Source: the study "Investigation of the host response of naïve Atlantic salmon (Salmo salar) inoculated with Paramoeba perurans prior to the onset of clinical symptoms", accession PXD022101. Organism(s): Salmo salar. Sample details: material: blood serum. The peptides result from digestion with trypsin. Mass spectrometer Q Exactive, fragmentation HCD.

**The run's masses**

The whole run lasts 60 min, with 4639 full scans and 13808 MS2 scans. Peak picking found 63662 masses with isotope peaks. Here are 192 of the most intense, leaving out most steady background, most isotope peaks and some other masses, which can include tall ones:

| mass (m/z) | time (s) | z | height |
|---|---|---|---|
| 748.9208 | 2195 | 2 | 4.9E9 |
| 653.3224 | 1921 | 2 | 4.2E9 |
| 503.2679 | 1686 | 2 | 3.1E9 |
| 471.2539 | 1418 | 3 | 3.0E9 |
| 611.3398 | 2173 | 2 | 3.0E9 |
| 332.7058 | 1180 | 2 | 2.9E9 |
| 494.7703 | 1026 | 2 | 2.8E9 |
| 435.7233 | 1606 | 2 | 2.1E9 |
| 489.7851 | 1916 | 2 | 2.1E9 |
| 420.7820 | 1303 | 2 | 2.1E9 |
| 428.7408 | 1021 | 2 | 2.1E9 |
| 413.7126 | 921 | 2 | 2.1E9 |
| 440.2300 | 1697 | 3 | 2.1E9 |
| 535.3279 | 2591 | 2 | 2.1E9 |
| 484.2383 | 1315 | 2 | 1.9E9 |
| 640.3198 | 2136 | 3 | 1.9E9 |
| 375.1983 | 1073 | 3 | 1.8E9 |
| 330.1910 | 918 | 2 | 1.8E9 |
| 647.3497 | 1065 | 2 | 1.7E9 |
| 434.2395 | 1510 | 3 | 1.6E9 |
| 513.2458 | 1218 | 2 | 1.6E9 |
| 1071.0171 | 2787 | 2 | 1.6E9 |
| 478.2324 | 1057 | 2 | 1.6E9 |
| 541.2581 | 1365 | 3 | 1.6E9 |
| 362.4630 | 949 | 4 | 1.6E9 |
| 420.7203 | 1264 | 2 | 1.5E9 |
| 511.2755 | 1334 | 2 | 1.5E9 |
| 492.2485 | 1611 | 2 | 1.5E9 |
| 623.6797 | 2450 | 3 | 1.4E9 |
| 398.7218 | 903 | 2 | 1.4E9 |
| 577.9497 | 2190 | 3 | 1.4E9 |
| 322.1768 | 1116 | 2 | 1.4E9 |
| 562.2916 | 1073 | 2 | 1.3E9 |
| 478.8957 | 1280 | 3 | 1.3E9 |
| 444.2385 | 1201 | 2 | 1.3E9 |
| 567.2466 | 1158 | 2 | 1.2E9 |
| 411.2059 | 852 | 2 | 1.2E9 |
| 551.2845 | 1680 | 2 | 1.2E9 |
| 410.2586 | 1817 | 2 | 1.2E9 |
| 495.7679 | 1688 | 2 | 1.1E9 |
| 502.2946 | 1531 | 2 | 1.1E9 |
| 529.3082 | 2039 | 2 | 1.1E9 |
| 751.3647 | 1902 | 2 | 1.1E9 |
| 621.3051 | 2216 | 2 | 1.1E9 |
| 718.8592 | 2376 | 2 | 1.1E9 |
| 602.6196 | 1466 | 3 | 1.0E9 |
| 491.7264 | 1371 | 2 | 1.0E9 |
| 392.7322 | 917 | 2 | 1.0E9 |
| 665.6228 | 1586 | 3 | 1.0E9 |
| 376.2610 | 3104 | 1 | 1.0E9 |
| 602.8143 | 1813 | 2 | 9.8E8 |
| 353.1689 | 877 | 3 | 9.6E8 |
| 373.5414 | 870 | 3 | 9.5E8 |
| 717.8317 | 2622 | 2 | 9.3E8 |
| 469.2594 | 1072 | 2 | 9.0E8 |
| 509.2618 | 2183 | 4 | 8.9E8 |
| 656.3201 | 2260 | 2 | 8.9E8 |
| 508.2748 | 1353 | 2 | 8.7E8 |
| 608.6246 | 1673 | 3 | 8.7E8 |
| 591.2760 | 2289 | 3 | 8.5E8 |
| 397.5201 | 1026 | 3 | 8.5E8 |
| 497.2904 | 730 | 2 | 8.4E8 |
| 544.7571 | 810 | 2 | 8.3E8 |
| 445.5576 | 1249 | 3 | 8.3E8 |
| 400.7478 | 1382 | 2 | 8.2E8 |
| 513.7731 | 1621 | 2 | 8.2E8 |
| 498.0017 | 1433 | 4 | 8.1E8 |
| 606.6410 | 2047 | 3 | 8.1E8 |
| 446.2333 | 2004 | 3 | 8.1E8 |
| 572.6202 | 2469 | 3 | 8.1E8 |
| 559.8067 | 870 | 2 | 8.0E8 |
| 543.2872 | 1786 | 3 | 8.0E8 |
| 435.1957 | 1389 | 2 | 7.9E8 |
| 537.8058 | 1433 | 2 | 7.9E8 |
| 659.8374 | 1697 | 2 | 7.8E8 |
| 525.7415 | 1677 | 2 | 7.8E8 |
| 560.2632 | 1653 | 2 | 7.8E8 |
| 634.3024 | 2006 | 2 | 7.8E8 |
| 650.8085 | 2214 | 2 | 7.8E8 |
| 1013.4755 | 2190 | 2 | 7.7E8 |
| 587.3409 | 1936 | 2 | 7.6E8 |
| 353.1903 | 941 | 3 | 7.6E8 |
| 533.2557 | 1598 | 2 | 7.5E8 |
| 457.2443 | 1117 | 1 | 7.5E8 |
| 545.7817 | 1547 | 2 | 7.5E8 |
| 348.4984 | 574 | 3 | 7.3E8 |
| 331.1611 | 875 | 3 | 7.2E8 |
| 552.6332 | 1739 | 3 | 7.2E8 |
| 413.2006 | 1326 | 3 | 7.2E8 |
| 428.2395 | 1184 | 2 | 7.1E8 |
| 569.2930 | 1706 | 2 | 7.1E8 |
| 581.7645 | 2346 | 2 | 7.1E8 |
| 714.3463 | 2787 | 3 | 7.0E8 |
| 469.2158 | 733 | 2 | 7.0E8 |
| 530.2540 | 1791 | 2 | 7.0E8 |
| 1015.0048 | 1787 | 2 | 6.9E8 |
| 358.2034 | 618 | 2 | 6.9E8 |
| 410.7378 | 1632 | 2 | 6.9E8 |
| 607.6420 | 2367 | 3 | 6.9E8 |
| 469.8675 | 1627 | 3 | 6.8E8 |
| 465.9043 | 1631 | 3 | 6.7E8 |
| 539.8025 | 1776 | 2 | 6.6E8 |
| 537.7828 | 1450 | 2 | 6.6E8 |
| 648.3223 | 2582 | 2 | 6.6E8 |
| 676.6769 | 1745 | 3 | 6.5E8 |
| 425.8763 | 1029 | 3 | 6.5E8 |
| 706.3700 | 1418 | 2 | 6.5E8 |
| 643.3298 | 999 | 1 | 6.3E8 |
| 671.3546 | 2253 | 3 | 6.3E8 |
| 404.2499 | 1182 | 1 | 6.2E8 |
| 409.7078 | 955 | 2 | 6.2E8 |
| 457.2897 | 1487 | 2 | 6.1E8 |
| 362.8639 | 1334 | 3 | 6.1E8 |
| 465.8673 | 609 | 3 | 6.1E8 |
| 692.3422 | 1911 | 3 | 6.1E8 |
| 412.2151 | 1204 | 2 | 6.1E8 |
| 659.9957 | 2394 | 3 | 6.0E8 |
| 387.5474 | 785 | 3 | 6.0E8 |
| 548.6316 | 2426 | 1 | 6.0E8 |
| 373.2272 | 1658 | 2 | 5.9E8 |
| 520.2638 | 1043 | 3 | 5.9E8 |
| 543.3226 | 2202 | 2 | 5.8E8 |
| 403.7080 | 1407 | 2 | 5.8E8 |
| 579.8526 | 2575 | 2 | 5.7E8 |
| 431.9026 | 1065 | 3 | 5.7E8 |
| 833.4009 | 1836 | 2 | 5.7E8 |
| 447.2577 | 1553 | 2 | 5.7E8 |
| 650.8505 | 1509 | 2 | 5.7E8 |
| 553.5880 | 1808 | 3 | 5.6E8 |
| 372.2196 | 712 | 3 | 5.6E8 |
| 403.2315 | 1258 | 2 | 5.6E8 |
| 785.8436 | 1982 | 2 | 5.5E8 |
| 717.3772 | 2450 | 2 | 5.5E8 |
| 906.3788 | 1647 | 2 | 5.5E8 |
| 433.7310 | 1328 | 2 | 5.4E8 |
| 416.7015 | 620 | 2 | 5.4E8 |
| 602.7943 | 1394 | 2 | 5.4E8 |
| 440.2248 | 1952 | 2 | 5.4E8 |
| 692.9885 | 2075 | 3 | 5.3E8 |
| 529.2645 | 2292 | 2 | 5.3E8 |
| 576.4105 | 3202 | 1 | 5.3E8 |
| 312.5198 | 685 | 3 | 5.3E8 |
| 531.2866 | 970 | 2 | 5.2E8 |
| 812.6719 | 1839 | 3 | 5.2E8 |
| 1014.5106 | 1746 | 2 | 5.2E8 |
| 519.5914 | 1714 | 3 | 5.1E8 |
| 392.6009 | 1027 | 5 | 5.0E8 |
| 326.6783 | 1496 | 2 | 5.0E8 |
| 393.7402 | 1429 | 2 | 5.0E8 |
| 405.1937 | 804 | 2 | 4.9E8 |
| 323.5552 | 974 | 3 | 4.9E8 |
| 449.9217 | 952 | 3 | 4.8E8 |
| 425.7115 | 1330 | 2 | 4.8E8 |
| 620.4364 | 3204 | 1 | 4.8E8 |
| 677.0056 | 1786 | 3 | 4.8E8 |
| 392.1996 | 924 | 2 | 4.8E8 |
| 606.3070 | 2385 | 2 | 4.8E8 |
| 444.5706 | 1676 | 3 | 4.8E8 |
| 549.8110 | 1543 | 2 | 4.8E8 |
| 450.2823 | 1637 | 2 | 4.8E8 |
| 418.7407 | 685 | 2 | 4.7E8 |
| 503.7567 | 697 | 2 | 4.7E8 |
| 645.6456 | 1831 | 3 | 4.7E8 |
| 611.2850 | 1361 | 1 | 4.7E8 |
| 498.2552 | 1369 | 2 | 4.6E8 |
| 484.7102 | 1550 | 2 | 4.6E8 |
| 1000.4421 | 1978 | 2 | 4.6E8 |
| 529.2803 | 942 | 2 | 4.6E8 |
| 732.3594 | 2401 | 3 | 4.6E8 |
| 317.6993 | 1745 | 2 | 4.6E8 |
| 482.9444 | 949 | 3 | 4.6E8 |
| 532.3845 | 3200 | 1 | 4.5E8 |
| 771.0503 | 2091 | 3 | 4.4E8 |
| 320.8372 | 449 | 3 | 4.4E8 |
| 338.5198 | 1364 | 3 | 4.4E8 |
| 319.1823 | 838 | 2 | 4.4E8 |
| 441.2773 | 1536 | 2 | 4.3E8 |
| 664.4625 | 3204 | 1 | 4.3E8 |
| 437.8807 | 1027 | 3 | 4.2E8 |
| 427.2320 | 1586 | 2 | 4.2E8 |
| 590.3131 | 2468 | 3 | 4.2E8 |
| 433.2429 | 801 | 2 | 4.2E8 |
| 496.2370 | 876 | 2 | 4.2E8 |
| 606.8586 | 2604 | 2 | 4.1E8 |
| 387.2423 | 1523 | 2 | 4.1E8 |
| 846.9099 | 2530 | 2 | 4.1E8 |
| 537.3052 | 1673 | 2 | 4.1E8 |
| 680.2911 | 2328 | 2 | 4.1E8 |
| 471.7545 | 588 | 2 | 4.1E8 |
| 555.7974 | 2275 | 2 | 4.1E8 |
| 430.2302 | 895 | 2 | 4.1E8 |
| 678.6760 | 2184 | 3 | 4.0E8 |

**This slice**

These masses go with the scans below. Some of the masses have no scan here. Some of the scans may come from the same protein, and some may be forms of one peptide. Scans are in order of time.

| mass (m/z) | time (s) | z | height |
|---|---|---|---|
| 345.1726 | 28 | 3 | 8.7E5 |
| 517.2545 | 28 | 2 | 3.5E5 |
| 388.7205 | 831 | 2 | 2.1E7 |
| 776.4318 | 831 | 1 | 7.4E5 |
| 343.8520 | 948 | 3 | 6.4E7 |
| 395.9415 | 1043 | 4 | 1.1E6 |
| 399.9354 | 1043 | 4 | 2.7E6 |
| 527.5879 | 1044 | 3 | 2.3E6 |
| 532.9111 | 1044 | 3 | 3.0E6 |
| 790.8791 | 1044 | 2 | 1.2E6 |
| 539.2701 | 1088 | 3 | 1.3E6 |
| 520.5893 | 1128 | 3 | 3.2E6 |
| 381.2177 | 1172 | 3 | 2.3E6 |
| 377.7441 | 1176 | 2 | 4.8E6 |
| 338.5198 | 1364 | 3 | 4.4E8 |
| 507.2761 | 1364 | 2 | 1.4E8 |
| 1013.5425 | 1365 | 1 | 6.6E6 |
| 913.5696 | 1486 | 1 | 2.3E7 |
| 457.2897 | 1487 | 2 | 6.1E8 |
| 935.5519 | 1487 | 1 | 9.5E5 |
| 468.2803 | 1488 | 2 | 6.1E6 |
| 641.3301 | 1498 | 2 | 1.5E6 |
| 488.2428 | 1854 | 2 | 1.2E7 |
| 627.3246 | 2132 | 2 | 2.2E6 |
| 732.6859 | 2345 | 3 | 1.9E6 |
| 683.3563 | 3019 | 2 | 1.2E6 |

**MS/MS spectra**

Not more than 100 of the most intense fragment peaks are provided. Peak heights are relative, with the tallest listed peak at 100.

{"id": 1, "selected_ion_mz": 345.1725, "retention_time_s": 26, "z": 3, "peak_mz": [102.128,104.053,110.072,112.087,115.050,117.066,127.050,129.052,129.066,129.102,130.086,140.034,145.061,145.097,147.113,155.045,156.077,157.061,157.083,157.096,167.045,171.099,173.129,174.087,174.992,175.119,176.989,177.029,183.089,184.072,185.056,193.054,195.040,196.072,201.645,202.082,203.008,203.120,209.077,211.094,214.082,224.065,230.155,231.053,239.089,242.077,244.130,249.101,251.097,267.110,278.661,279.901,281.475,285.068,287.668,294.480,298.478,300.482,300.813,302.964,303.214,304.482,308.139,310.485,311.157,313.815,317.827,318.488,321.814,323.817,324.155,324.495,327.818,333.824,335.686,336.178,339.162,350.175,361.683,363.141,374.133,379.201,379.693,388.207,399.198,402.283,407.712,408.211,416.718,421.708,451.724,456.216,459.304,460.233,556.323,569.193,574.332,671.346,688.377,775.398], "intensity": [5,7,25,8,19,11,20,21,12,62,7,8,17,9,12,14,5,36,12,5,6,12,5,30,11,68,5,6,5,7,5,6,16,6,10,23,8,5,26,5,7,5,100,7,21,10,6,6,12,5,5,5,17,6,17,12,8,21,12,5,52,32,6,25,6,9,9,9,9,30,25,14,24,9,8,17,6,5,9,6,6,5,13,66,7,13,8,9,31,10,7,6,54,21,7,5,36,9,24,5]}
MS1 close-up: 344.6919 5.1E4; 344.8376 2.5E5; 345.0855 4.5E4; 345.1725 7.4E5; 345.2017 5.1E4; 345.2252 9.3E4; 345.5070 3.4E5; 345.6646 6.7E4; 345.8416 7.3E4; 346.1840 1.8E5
Candidate sequences:
1. NSGSNDGVKR [near certain, 99%]
Peak assignments:
175.119	y1
303.214	y2
402.283	y3
201.645	y3++
459.304	y4
230.155	y4++
574.332	y5
287.668	y5++
688.377	y6
775.398	y7
388.207	y7++
416.718	y8++
460.233	y9++
202.082	b2
556.323	y5-H2O
278.661	y5-H2O++
671.346	y6-NH3
335.686	y6-H2O++
336.178	y6-NH3++
379.201	y7-H2O++
379.693	y7-NH3++
407.712	y8-H2O++
451.724	y9-NH3++
184.072	b2-H2O
185.056	b2-NH3
242.077	b3-NH3
174.087	a2
117.066	int SG-CO
127.050	int SG-H2O
129.102	int GV-CO
145.061	int SG
157.096	int GV
374.133	int GSND
112.087	R-NH3 immonium
408.211	y8-H2O++ isotope

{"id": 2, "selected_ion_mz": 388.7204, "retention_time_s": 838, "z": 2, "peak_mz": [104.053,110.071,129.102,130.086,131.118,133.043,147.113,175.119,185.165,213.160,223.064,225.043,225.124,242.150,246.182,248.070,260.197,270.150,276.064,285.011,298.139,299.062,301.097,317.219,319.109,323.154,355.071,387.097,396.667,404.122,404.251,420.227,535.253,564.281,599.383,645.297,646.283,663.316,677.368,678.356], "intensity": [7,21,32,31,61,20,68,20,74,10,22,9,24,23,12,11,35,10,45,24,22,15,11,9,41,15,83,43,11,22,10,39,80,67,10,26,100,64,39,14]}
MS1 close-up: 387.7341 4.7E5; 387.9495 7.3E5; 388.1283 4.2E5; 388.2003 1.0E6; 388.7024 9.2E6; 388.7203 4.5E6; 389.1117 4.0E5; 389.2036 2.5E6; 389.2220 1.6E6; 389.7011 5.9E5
Candidate sequences:
1. VLC[Carbamidomethyl]SAVK [near certain, 99%]
Peak assignments:
147.113	y1
246.182	y2
317.219	y3
404.251	y4
564.281	y5
677.368	y6
213.160	b2
129.102	y1-H2O
130.086	y1-NH3
185.165	a2
301.097	int C[Carbamidomethyl]SA-H2O
319.109	int C[Carbamidomethyl]SA
133.043	C(cam) immonium

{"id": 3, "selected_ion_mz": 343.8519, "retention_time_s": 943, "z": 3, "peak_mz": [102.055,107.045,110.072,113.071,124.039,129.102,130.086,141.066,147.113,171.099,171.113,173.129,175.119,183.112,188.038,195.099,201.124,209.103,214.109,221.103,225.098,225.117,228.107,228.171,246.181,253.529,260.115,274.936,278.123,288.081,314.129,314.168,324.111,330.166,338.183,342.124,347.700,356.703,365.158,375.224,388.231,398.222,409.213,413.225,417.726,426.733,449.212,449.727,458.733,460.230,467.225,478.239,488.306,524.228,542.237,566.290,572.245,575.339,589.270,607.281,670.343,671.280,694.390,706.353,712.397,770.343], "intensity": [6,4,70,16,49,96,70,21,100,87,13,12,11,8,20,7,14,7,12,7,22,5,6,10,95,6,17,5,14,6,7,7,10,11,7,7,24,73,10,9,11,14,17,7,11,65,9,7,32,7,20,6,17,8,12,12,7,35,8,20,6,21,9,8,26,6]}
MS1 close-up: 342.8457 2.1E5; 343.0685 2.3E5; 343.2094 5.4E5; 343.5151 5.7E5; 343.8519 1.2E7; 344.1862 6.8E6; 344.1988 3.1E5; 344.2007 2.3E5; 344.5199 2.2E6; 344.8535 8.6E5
Candidate sequences:
1. LGM[Oxidation]HSIEVK [near certain, 99%]
Peak assignments:
147.113	y1
246.181	y2
375.224	y3
488.306	y4
575.339	y5
712.397	y6
356.703	y6++
458.733	y8++
171.113	b2
228.107	b4++
542.237	b5
129.102	y1-H2O
130.086	y1-NH3
228.171	y2-H2O
694.390	y6-H2O
347.700	y6-H2O++
426.733	y8-CH4SO++
449.727	y8-H2O++
478.239	b5-CH4SO
524.228	b5-H2O
173.129	int SI-CO
183.112	int SI-H2O
201.124	int SI
225.098	int HS
330.166	int SIE
338.183	int HSI
342.124	int GM[Oxidation]H
467.225	int HSIE
102.055	E immonium
110.072	H immonium

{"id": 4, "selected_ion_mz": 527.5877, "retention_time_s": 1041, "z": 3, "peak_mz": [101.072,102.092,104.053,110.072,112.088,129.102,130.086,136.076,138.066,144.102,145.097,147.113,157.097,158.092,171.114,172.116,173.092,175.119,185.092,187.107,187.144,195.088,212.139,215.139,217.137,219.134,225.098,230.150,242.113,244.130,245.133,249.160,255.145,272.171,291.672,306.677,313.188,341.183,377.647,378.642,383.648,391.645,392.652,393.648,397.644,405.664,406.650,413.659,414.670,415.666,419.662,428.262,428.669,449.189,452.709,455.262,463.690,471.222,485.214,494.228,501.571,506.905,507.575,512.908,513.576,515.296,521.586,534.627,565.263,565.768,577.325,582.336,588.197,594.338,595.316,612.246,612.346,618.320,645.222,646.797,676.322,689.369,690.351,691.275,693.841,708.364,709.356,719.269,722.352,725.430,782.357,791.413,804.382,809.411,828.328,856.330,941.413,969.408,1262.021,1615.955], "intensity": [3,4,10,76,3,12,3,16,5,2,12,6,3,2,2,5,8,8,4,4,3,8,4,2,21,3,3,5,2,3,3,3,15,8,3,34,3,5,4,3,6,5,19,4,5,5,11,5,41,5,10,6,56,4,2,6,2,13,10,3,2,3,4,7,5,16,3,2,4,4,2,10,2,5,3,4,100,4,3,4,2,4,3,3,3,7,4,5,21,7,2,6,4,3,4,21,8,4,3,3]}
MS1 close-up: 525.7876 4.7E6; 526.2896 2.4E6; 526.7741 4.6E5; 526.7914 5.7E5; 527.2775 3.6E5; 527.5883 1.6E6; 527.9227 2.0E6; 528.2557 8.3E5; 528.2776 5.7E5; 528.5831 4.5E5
Candidate sequences:
1. HGGEQTSHIPSGVPR with a sodium ion in place of a proton (+21.982 Da); the site is not settled [very likely, 90%]
Peak assignments:
175.119	y1
272.171	y2
428.262	y4
515.296	y5
612.346	y6
306.677	y6++
725.430	y7
693.841	y13++
722.352	y14++
195.088	b2
719.269	b7
856.330	b8
428.669	b8++
969.408	b9
485.214	b9++
158.092	y1-NH3
255.145	y2-NH3
594.338	y6-H2O
595.316	y6-NH3
419.662	b8-H2O++
691.275	a7
521.586	prec-H2O+++
129.102	int GV-CO
157.097	int GV
185.092	int PS
225.098	int SH
242.113	int PSG
244.130	int SGV
341.183	int PSGV
101.072	Q immonium
110.072	H immonium
112.088	R-NH3 immonium

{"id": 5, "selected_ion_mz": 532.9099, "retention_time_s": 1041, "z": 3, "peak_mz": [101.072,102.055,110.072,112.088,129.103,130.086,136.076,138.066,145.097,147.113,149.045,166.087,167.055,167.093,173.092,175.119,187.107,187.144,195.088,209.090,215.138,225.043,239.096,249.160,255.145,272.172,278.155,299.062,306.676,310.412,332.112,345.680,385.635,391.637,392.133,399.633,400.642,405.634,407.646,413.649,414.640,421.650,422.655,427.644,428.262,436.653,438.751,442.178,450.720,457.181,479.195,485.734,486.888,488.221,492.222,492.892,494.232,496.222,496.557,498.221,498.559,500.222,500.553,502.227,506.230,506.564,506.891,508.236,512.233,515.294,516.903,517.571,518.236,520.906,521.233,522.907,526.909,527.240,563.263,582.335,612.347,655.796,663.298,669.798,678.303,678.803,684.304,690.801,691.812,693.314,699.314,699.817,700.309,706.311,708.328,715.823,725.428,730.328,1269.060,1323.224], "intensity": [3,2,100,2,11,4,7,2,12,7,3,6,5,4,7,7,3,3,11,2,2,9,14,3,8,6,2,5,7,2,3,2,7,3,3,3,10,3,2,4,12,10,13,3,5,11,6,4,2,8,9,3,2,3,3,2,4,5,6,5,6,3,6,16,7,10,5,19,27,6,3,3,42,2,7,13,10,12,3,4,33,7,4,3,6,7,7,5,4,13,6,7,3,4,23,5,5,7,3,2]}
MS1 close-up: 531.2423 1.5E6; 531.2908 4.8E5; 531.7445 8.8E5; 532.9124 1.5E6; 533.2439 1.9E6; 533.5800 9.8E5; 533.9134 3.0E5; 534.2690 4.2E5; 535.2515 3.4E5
Against scan 4, the neutral mass is about 15.97 Da heavier. Recurring here: that scan's b2, y1, y2, y4, y5, y6, y6++ and y7. Moved by the same mass, divided by the ion's charge: scan 4's b8++ to 436.653.
Candidate sequences:
1. HGGEQTSHIPSGVPR and a potassium ion in place of a proton (+37.956 Da), position not fixed by the fragments [very likely, 90%]
Peak assignments:
175.119	y1
272.172	y2
428.262	y4
515.294	y5
612.347	y6
306.676	y6++
725.428	y7
195.088	b2
436.653	b8++
255.145	y2-NH3
693.314	y13-NH3++
167.093	a2
526.909	prec-H2O+++
527.240	prec-NH3+++
101.072	Q immonium
110.072	H immonium
112.088	R-NH3 immonium

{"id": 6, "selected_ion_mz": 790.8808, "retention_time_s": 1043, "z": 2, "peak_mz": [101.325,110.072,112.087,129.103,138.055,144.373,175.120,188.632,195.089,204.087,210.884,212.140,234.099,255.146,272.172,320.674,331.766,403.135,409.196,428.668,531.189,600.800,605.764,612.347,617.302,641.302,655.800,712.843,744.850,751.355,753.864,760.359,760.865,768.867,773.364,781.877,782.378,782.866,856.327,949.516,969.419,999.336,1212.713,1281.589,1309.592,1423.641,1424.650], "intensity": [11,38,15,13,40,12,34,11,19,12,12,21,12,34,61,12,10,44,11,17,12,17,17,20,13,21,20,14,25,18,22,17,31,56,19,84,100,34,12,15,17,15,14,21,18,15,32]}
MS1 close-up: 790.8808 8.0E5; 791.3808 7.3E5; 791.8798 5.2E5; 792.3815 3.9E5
The same neutral mass as scan 4, in a different charge state and at about the same time. Shared peaks include scan 4's b2, b8, b8++, b9, y1, y2 and y6.
Candidate sequences:
1. HGGEQTSHIPSGVPR plus a sodium ion in place of a proton (+21.982 Da), site not determined [very likely, 90%]
Peak assignments:
175.120	y1
272.172	y2
612.347	y6
949.516	y9
195.089	b2
403.135	b4
531.189	b5
856.327	b8
428.668	b8++
969.419	b9
605.764	b12++
1309.592	b13
255.146	y2-NH3
234.099	b3-H2O
1281.589	a13
781.877	prec-H2O++
782.378	prec-NH3++
110.072	H immonium
112.087	R-NH3 immonium

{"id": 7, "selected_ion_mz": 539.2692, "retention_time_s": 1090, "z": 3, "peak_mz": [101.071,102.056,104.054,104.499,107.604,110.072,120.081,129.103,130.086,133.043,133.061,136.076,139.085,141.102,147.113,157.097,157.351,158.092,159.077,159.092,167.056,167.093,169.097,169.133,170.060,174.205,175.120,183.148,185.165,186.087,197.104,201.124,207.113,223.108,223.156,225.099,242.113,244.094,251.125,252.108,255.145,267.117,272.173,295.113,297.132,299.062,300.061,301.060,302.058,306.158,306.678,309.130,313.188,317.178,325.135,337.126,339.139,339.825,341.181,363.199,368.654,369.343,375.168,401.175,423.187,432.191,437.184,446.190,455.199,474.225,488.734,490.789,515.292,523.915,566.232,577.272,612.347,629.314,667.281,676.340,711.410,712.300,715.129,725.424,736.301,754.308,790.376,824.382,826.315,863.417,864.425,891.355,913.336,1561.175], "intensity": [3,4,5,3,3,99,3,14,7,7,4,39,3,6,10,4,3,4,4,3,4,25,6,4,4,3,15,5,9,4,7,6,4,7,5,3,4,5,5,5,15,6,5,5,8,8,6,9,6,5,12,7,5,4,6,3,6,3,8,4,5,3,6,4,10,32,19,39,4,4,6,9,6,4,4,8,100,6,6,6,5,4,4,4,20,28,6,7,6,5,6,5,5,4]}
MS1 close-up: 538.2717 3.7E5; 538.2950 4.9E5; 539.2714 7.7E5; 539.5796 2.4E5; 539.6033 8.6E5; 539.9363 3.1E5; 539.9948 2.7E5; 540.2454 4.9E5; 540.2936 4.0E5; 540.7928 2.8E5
Candidate sequences:
1. H[Carbamidomethyl]GGEQTSHIPSGVPR [toss-up, 50%]
2. [Carbamidomethyl]-HGGEQTSHIPSGVPR [long shot, 25%]
3. something unlisted [long shot, 25%]
Positional isomers that this scan does not fully resolve.
Peak assignments, assuming the first:
175.120	y1
272.173	y2
515.292	y5
612.347	y6
306.678	y6++
725.424	y7
252.108	b2
309.130	b3
566.232	b5
667.281	b6
754.308	b7
891.355	b8
446.190	b8++
158.092	y1-NH3
255.145	y2-NH3
325.135	b6-H2O++
736.301	b7-H2O
368.654	b7-H2O++
437.184	b8-H2O++
167.093	a1
129.103	int GV-CO
157.097	int GV
197.104	int SH-CO
225.099	int SH
242.113	int PSG
244.094	int GGE
341.181	int PSGV
101.071	Q immonium
102.056	E immonium
110.072	H immonium

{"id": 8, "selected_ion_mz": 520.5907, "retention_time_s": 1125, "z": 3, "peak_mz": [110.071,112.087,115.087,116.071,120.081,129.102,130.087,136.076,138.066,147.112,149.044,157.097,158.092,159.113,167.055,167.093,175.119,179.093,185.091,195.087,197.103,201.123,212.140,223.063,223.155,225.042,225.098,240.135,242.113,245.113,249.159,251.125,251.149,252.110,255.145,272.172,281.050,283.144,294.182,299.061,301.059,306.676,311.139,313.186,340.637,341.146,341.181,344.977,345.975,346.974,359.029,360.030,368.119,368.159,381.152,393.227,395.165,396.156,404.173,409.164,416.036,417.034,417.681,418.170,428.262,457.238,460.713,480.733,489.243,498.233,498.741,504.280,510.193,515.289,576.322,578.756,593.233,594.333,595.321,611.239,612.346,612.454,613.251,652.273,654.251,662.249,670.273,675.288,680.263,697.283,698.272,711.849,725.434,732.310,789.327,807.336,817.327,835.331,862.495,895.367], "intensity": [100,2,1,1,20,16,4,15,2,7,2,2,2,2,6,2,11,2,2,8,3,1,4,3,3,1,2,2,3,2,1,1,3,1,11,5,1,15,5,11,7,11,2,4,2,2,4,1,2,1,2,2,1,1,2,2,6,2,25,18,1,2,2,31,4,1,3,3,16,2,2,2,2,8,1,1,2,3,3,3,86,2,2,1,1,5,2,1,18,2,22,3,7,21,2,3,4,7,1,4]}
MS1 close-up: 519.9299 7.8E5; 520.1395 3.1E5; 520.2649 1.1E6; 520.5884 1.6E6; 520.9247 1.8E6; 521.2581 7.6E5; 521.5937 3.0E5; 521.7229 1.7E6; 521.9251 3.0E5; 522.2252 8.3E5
Relative to scan 4, this peptide measures about 20.99 Da lighter. Recurring here: that scan's b2, y1, y2, y4, y5, y6, y6++ and y7. Moved by the same mass, divided by the ion's charge: that scan's b7 to 698.272, b8 to 835.331, b8++ to 418.170, y14++ to 711.849.
Candidate sequences:
1. HGGEQ[Deamidated]TSHIPSGVPR [near certain, 99%]
Peak assignments:
175.119	y1
272.172	y2
428.262	y4
515.289	y5
612.346	y6
306.676	y6++
725.434	y7
862.495	y8
711.849	y14++
195.087	b2
252.110	b3
381.152	b4
510.193	b5
611.239	b6
698.272	b7
835.331	b8
418.170	b8++
158.092	y1-NH3
255.145	y2-NH3
594.333	y6-H2O
595.321	y6-NH3
593.233	b6-H2O
680.263	b7-H2O
340.637	b7-H2O++
817.327	b8-H2O
409.164	b8-H2O++
167.093	a2
807.336	a8
129.102	int GV-CO
157.097	int GV
185.091	int PS
197.103	int SH-CO
223.155	int HI-CO
225.098	int SH
242.113	int PSG
251.149	int HI
341.181	int PSGV
110.071	H immonium
112.087	R-NH3 immonium

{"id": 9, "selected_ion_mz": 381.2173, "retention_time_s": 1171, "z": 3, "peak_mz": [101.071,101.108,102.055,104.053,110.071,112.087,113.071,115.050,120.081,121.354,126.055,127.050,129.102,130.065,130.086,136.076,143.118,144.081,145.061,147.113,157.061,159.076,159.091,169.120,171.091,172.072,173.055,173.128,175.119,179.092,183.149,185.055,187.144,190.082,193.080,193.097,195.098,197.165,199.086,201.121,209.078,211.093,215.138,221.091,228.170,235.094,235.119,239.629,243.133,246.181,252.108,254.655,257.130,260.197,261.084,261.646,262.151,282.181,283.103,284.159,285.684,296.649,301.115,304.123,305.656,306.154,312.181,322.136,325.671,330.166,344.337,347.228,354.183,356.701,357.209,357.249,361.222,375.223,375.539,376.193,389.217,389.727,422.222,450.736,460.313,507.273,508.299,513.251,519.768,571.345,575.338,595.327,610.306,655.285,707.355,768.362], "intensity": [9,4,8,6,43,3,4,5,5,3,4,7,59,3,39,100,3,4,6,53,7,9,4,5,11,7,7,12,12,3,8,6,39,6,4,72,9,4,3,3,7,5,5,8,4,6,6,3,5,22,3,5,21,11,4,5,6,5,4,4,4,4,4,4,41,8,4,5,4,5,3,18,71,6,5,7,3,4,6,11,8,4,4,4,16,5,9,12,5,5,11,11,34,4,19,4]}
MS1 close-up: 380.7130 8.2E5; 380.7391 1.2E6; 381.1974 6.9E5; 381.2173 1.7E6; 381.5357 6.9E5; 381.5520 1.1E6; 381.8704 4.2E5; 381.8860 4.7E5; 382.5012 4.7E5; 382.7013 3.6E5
Relative to scan 3, this peptide measures about 112.10 Da heavier. Shared peaks include that scan's y1, y2, y3, y5 and y6++. Shifted by that mass, divided by the ion's charge: scan 3's b4++ to 284.159 (b5++ here).
Candidate sequences:
1. KLGMHSIEVK [near certain, 99%]
Peak assignments:
147.113	y1
246.181	y2
375.223	y3
575.338	y5
356.701	y6++
422.222	y7++
450.736	y8++
507.273	y9++
284.159	b5++
129.102	y1-H2O
130.086	y1-NH3
228.170	y2-H2O
357.209	y3-H2O
282.181	b3-NH3
101.108	a1
375.539	prec-NH3+++
102.055	E immonium
104.053	M immonium
110.071	H immonium

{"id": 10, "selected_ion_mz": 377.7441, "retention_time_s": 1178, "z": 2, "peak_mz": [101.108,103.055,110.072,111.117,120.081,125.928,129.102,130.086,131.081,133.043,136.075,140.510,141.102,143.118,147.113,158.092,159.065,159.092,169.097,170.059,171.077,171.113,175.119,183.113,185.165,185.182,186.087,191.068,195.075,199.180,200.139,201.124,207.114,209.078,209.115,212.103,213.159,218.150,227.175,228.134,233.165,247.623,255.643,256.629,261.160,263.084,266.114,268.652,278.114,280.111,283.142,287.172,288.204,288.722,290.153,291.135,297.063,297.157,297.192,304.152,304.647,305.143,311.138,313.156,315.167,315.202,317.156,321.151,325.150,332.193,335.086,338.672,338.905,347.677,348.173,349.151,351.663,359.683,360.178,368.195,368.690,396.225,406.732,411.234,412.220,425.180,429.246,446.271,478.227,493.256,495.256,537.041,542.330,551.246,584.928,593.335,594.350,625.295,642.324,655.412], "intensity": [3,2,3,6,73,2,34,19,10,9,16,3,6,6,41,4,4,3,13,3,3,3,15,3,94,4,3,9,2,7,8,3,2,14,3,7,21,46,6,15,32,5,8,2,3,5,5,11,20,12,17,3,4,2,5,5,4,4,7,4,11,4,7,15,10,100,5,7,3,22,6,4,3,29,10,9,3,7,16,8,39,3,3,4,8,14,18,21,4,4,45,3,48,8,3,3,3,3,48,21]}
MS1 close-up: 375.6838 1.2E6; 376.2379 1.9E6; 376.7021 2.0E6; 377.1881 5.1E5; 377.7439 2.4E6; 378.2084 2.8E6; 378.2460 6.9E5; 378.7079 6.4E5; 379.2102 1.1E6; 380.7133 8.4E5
Candidate sequences:
1. VLLNPAK [near certain, 99%]
Peak assignments:
147.113	y1
218.150	y2
315.202	y3
429.246	y4
542.330	y5
655.412	y6
213.159	b2
129.102	y1-H2O
130.086	y1-NH3
200.139	y2-H2O
201.124	y2-NH3
297.192	y3-H2O
411.234	y4-H2O
412.220	y4-NH3
185.165	a2
283.142	int NPA
396.225	int LNPA
101.108	K immonium

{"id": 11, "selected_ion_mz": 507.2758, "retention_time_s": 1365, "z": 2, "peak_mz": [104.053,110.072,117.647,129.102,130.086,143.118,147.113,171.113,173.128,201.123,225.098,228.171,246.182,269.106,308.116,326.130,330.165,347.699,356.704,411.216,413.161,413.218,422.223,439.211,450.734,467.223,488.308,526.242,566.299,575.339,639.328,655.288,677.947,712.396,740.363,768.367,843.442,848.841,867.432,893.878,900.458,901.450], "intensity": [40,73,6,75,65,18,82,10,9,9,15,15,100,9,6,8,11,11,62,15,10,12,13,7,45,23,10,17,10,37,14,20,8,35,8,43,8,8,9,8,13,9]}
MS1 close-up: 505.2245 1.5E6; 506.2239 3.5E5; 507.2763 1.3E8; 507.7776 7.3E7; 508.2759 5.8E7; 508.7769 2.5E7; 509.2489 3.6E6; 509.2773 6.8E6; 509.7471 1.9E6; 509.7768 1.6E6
Relative to scan 3, the neutral mass is about 16.00 Da lighter. Shared peaks include scan 3's b2, y1, y2, y4, y5, y6 and y6++. Shifted by that mass, divided by the ion's charge: that scan's b5 to 526.242, y8++ to 450.734.
Candidate sequences:
1. LGMHSIEVK [near certain, 99%]
Peak assignments:
147.113	y1
246.182	y2
488.308	y4
575.339	y5
712.396	y6
356.704	y6++
843.442	y7
422.223	y7++
900.458	y8
450.734	y8++
171.113	b2
439.211	b4
526.242	b5
639.328	b6
768.367	b7
867.432	b8
129.102	y1-H2O
130.086	y1-NH3
228.171	y2-H2O
347.699	y6-H2O++
413.218	y7-H2O++
143.118	a2
411.216	a4
173.128	int SI-CO
201.123	int SI
225.098	int HS
269.106	int MH
326.130	int GMH
330.165	int SIE
413.161	int GMHS
467.223	int HSIE
104.053	M immonium
110.072	H immonium

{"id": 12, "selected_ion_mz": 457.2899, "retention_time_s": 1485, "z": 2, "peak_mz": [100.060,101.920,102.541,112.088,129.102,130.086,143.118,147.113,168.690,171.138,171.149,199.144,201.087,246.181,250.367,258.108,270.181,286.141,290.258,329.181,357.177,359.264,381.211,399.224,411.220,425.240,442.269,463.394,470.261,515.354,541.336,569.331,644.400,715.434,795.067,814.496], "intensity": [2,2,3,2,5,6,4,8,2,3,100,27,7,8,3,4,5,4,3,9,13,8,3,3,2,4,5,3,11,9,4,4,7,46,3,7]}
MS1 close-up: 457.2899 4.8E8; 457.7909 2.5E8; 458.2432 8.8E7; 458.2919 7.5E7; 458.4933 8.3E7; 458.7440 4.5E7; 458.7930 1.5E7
Candidate sequences:
1. VVAEGVLVK [near certain, 99%]
Peak assignments:
147.113	y1
246.181	y2
359.264	y3
515.354	y5
644.400	y6
715.434	y7
814.496	y8
199.144	b2
270.181	b3
399.224	b4
129.102	y1-H2O
130.086	y1-NH3
381.211	b4-H2O
171.149	a2
201.087	int AE
258.108	int AEG
286.141	int EGV
357.177	int VAEG

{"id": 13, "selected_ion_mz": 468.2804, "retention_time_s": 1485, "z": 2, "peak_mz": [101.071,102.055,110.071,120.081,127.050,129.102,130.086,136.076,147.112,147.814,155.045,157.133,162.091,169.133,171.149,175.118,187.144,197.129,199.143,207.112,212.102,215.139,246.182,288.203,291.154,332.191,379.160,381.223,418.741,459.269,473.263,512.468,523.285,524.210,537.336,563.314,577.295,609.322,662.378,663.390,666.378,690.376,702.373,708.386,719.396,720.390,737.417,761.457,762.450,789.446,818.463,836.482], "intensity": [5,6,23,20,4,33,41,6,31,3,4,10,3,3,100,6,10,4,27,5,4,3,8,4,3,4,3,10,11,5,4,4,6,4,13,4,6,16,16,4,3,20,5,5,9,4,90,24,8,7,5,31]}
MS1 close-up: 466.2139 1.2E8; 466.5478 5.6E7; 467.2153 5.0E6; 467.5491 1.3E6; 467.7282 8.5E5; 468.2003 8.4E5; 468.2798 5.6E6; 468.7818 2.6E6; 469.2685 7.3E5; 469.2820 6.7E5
Against scan 12, the neutral mass is about 21.98 Da heavier. The peaks in common include scan 12's b2, y1 and y2. Shifted by that mass: that scan's y6 to 666.378, y7 to 737.417, y8 to 836.482.
Candidate sequences:
1. VVAEGVLVK and a sodium ion in place of a proton (+21.982 Da), position not fixed by the fragments [very likely, 90%]
Peak assignments:
147.112	y1
246.182	y2
666.378	y6
737.417	y7
836.482	y8
418.741	y8++
199.143	b2
577.295	b6
690.376	b7
789.446	b8
129.102	y1-H2O
130.086	y1-NH3
720.390	y7-NH3
171.149	a2
662.378	a7
459.269	prec-H2O++
379.160	int VAE[Cation:Na]G

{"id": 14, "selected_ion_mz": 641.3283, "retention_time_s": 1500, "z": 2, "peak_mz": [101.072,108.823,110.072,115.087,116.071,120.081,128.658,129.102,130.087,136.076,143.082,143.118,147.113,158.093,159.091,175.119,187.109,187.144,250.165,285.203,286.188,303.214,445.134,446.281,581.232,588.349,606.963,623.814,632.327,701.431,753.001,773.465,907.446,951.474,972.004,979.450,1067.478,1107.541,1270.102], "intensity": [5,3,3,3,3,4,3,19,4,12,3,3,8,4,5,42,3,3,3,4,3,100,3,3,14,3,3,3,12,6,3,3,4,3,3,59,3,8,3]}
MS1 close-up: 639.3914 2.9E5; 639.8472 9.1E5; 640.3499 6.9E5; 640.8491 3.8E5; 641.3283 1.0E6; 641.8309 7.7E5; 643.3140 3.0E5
Candidate sequences:
1. KWEDIGLDKR and a sodium ion in place of a proton (+21.982 Da), position not fixed by the fragments [toss-up, 40%]
2. something unlisted [toss-up, 60%]
Peak assignments:
175.119	y1
303.214	y2
588.349	y5
701.431	y6
581.232	b4
979.450	b8
1107.541	b9
158.093	y1-NH3
285.203	y2-H2O
286.188	y2-NH3
632.327	prec-H2O++
159.091	W immonium

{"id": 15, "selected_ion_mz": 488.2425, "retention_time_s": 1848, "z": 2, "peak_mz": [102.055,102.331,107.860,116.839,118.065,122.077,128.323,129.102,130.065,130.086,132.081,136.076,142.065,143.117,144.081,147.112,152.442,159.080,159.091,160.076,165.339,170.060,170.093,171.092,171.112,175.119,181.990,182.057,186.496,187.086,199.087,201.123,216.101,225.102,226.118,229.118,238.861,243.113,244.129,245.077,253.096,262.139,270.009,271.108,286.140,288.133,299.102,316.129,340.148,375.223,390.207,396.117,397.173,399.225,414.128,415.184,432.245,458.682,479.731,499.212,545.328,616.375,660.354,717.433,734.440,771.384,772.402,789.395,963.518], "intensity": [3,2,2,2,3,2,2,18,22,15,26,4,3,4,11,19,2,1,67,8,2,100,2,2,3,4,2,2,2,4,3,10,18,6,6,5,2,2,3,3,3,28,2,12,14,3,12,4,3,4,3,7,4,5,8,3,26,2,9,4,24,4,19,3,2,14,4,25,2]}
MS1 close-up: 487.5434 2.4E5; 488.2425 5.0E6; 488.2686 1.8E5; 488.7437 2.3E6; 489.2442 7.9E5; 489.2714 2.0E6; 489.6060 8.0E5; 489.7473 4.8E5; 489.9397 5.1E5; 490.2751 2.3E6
Candidate sequences:
1. WEDIGLDK [near certain, 99%]
Peak assignments:
147.112	y1
262.139	y2
375.223	y3
432.245	y4
545.328	y5
660.354	y6
789.395	y7
316.129	b2
129.102	y1-H2O
130.086	y1-NH3
244.129	y2-H2O
771.384	y7-H2O
288.133	a2
479.731	prec-NH3++
143.117	int IG-CO
171.112	int IG
201.123	int DI-CO
229.118	int DI
245.077	int ED
286.140	int DIG
399.225	int DIGL
415.184	int EDIG
102.055	E immonium
159.091	W immonium

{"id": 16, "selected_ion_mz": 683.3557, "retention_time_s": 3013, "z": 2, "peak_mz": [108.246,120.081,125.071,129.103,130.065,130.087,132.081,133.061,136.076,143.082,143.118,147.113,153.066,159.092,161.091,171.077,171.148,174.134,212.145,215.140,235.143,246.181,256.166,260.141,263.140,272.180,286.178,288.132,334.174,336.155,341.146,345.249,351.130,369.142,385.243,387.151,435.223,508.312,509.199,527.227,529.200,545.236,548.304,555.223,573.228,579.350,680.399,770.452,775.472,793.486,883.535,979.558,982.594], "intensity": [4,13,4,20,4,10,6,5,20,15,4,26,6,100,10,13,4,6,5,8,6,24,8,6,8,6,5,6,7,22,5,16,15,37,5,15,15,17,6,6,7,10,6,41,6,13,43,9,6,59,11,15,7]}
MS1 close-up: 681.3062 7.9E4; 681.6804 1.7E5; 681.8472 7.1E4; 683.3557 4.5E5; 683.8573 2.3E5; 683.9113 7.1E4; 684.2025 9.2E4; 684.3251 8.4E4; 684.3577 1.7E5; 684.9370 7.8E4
Candidate sequences:
1. [Gln->pyro-Glu]-QSSTWLTAYVVK [near certain, 99%]
Peak assignments:
147.113	y1
246.181	y2
345.249	y3
508.312	y4
579.350	y5
680.399	y6
793.486	y7
979.558	y8
387.151	b4
573.228	b5
129.103	y1-H2O
130.087	y1-NH3
775.472	y7-H2O
369.142	b4-H2O
555.223	b5-H2O
171.077	a2
545.236	a5
215.140	int LT
235.143	int YV-CO
260.141	int TW-CO
263.140	int YV
286.178	int LTA
288.132	int TW
334.174	int AYV
336.155	int TAY
435.223	int TAYV
136.076	Y immonium
159.092	W immonium

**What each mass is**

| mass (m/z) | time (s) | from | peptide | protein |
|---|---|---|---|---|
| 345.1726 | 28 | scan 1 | NSGSNDGVKR | Complement C3 (A0A1S3QRL5) |
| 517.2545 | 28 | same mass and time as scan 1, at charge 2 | NSGSNDGVKR | Complement C3 (A0A1S3QRL5) |
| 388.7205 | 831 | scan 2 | VLC[Carbamidomethyl]SAVK | Complement C3 (A0A1S3QRL5) |
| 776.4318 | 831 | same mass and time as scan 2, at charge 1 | VLC[Carbamidomethyl]SAVK | Complement C3 (A0A1S3QRL5) |
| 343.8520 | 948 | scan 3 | LGM[Oxidation]HSIEVK | Complement C3 (A0A1S3QRL5) |
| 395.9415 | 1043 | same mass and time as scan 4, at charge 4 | HGGEQTSHIPSGVPR with a sodium ion in place of a proton (+21.982 Da); the site is not settled | Complement C3 (A0A1S3QRL5) |
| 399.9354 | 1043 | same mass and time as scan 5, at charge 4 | HGGEQTSHIPSGVPR with a potassium ion in place of a proton (+37.956 Da) (unlocalised) | Complement C3 (A0A1S3QRL5) |
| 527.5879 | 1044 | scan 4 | HGGEQTSHIPSGVPR plus a sodium ion in place of a proton (+21.982 Da), site not determined | Complement C3 (A0A1S3QRL5) |
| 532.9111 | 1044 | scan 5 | HGGEQTSHIPSGVPR, carrying a potassium ion in place of a proton (+37.956 Da) at an undetermined site | Complement C3 (A0A1S3QRL5) |
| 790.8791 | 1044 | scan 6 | HGGEQTSHIPSGVPR and a sodium ion in place of a proton (+21.982 Da), position not fixed by the fragments | Complement C3 (A0A1S3QRL5) |
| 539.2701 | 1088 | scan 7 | H[Carbamidomethyl]GGEQTSHIPSGVPR (only a guess) | Complement C3 (A0A1S3QRL5), if the peptide is right |
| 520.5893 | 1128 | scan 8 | HGGEQ[Deamidated]TSHIPSGVPR | Complement C3 (A0A1S3QRL5) |
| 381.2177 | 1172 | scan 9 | KLGMHSIEVK | Complement C3 (A0A1S3QRL5) |
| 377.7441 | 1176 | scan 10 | VLLNPAK | Complement C3 (A0A1S3QRL5) |
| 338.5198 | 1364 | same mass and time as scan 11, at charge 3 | LGMHSIEVK | Complement C3 (A0A1S3QRL5) |
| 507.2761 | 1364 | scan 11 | LGMHSIEVK | Complement C3 (A0A1S3QRL5) |
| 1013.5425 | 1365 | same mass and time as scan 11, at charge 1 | LGMHSIEVK | Complement C3 (A0A1S3QRL5) |
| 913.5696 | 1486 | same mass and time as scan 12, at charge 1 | VVAEGVLVK | Complement C3 (A0A1S3QRL5) |
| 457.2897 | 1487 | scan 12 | VVAEGVLVK | Complement C3 (A0A1S3QRL5) |
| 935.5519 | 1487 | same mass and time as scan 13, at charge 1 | VVAEGVLVK, carrying a sodium ion in place of a proton (+21.982 Da) at an undetermined site | Complement C3 (A0A1S3QRL5) |
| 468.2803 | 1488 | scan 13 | VVAEGVLVK and a sodium ion in place of a proton (+21.982 Da), position not fixed by the fragments | Complement C3 (A0A1S3QRL5) |
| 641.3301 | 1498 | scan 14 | KWEDIGLDKR, carrying a sodium ion in place of a proton (+21.982 Da) at an undetermined site (only a guess) | Complement C3 (A0A1S3QRL5), if the peptide is right |
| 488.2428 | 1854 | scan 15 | WEDIGLDK | Complement C3 (A0A1S3QRL5) |
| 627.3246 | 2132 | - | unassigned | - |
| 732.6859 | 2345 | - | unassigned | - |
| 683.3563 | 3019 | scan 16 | [Gln->pyro-Glu]-QSSTWLTAYVVK | Complement C3 (A0A1S3QRL5) |

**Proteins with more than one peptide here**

- Scans 1, 2, 3, 4, 5, 6, 8, 9, 10, 11, 12, 13, 15 and 16: 9 peptides of Complement C3 (LOC106595495, A0A1S3QRL5). These scans cover residues 908-917, 922-931, 935-943, 948-969, 1036-1043, 1075-1086 and 1101-1107 of its 1664 residues. Scans 7 and 14 may belong here too.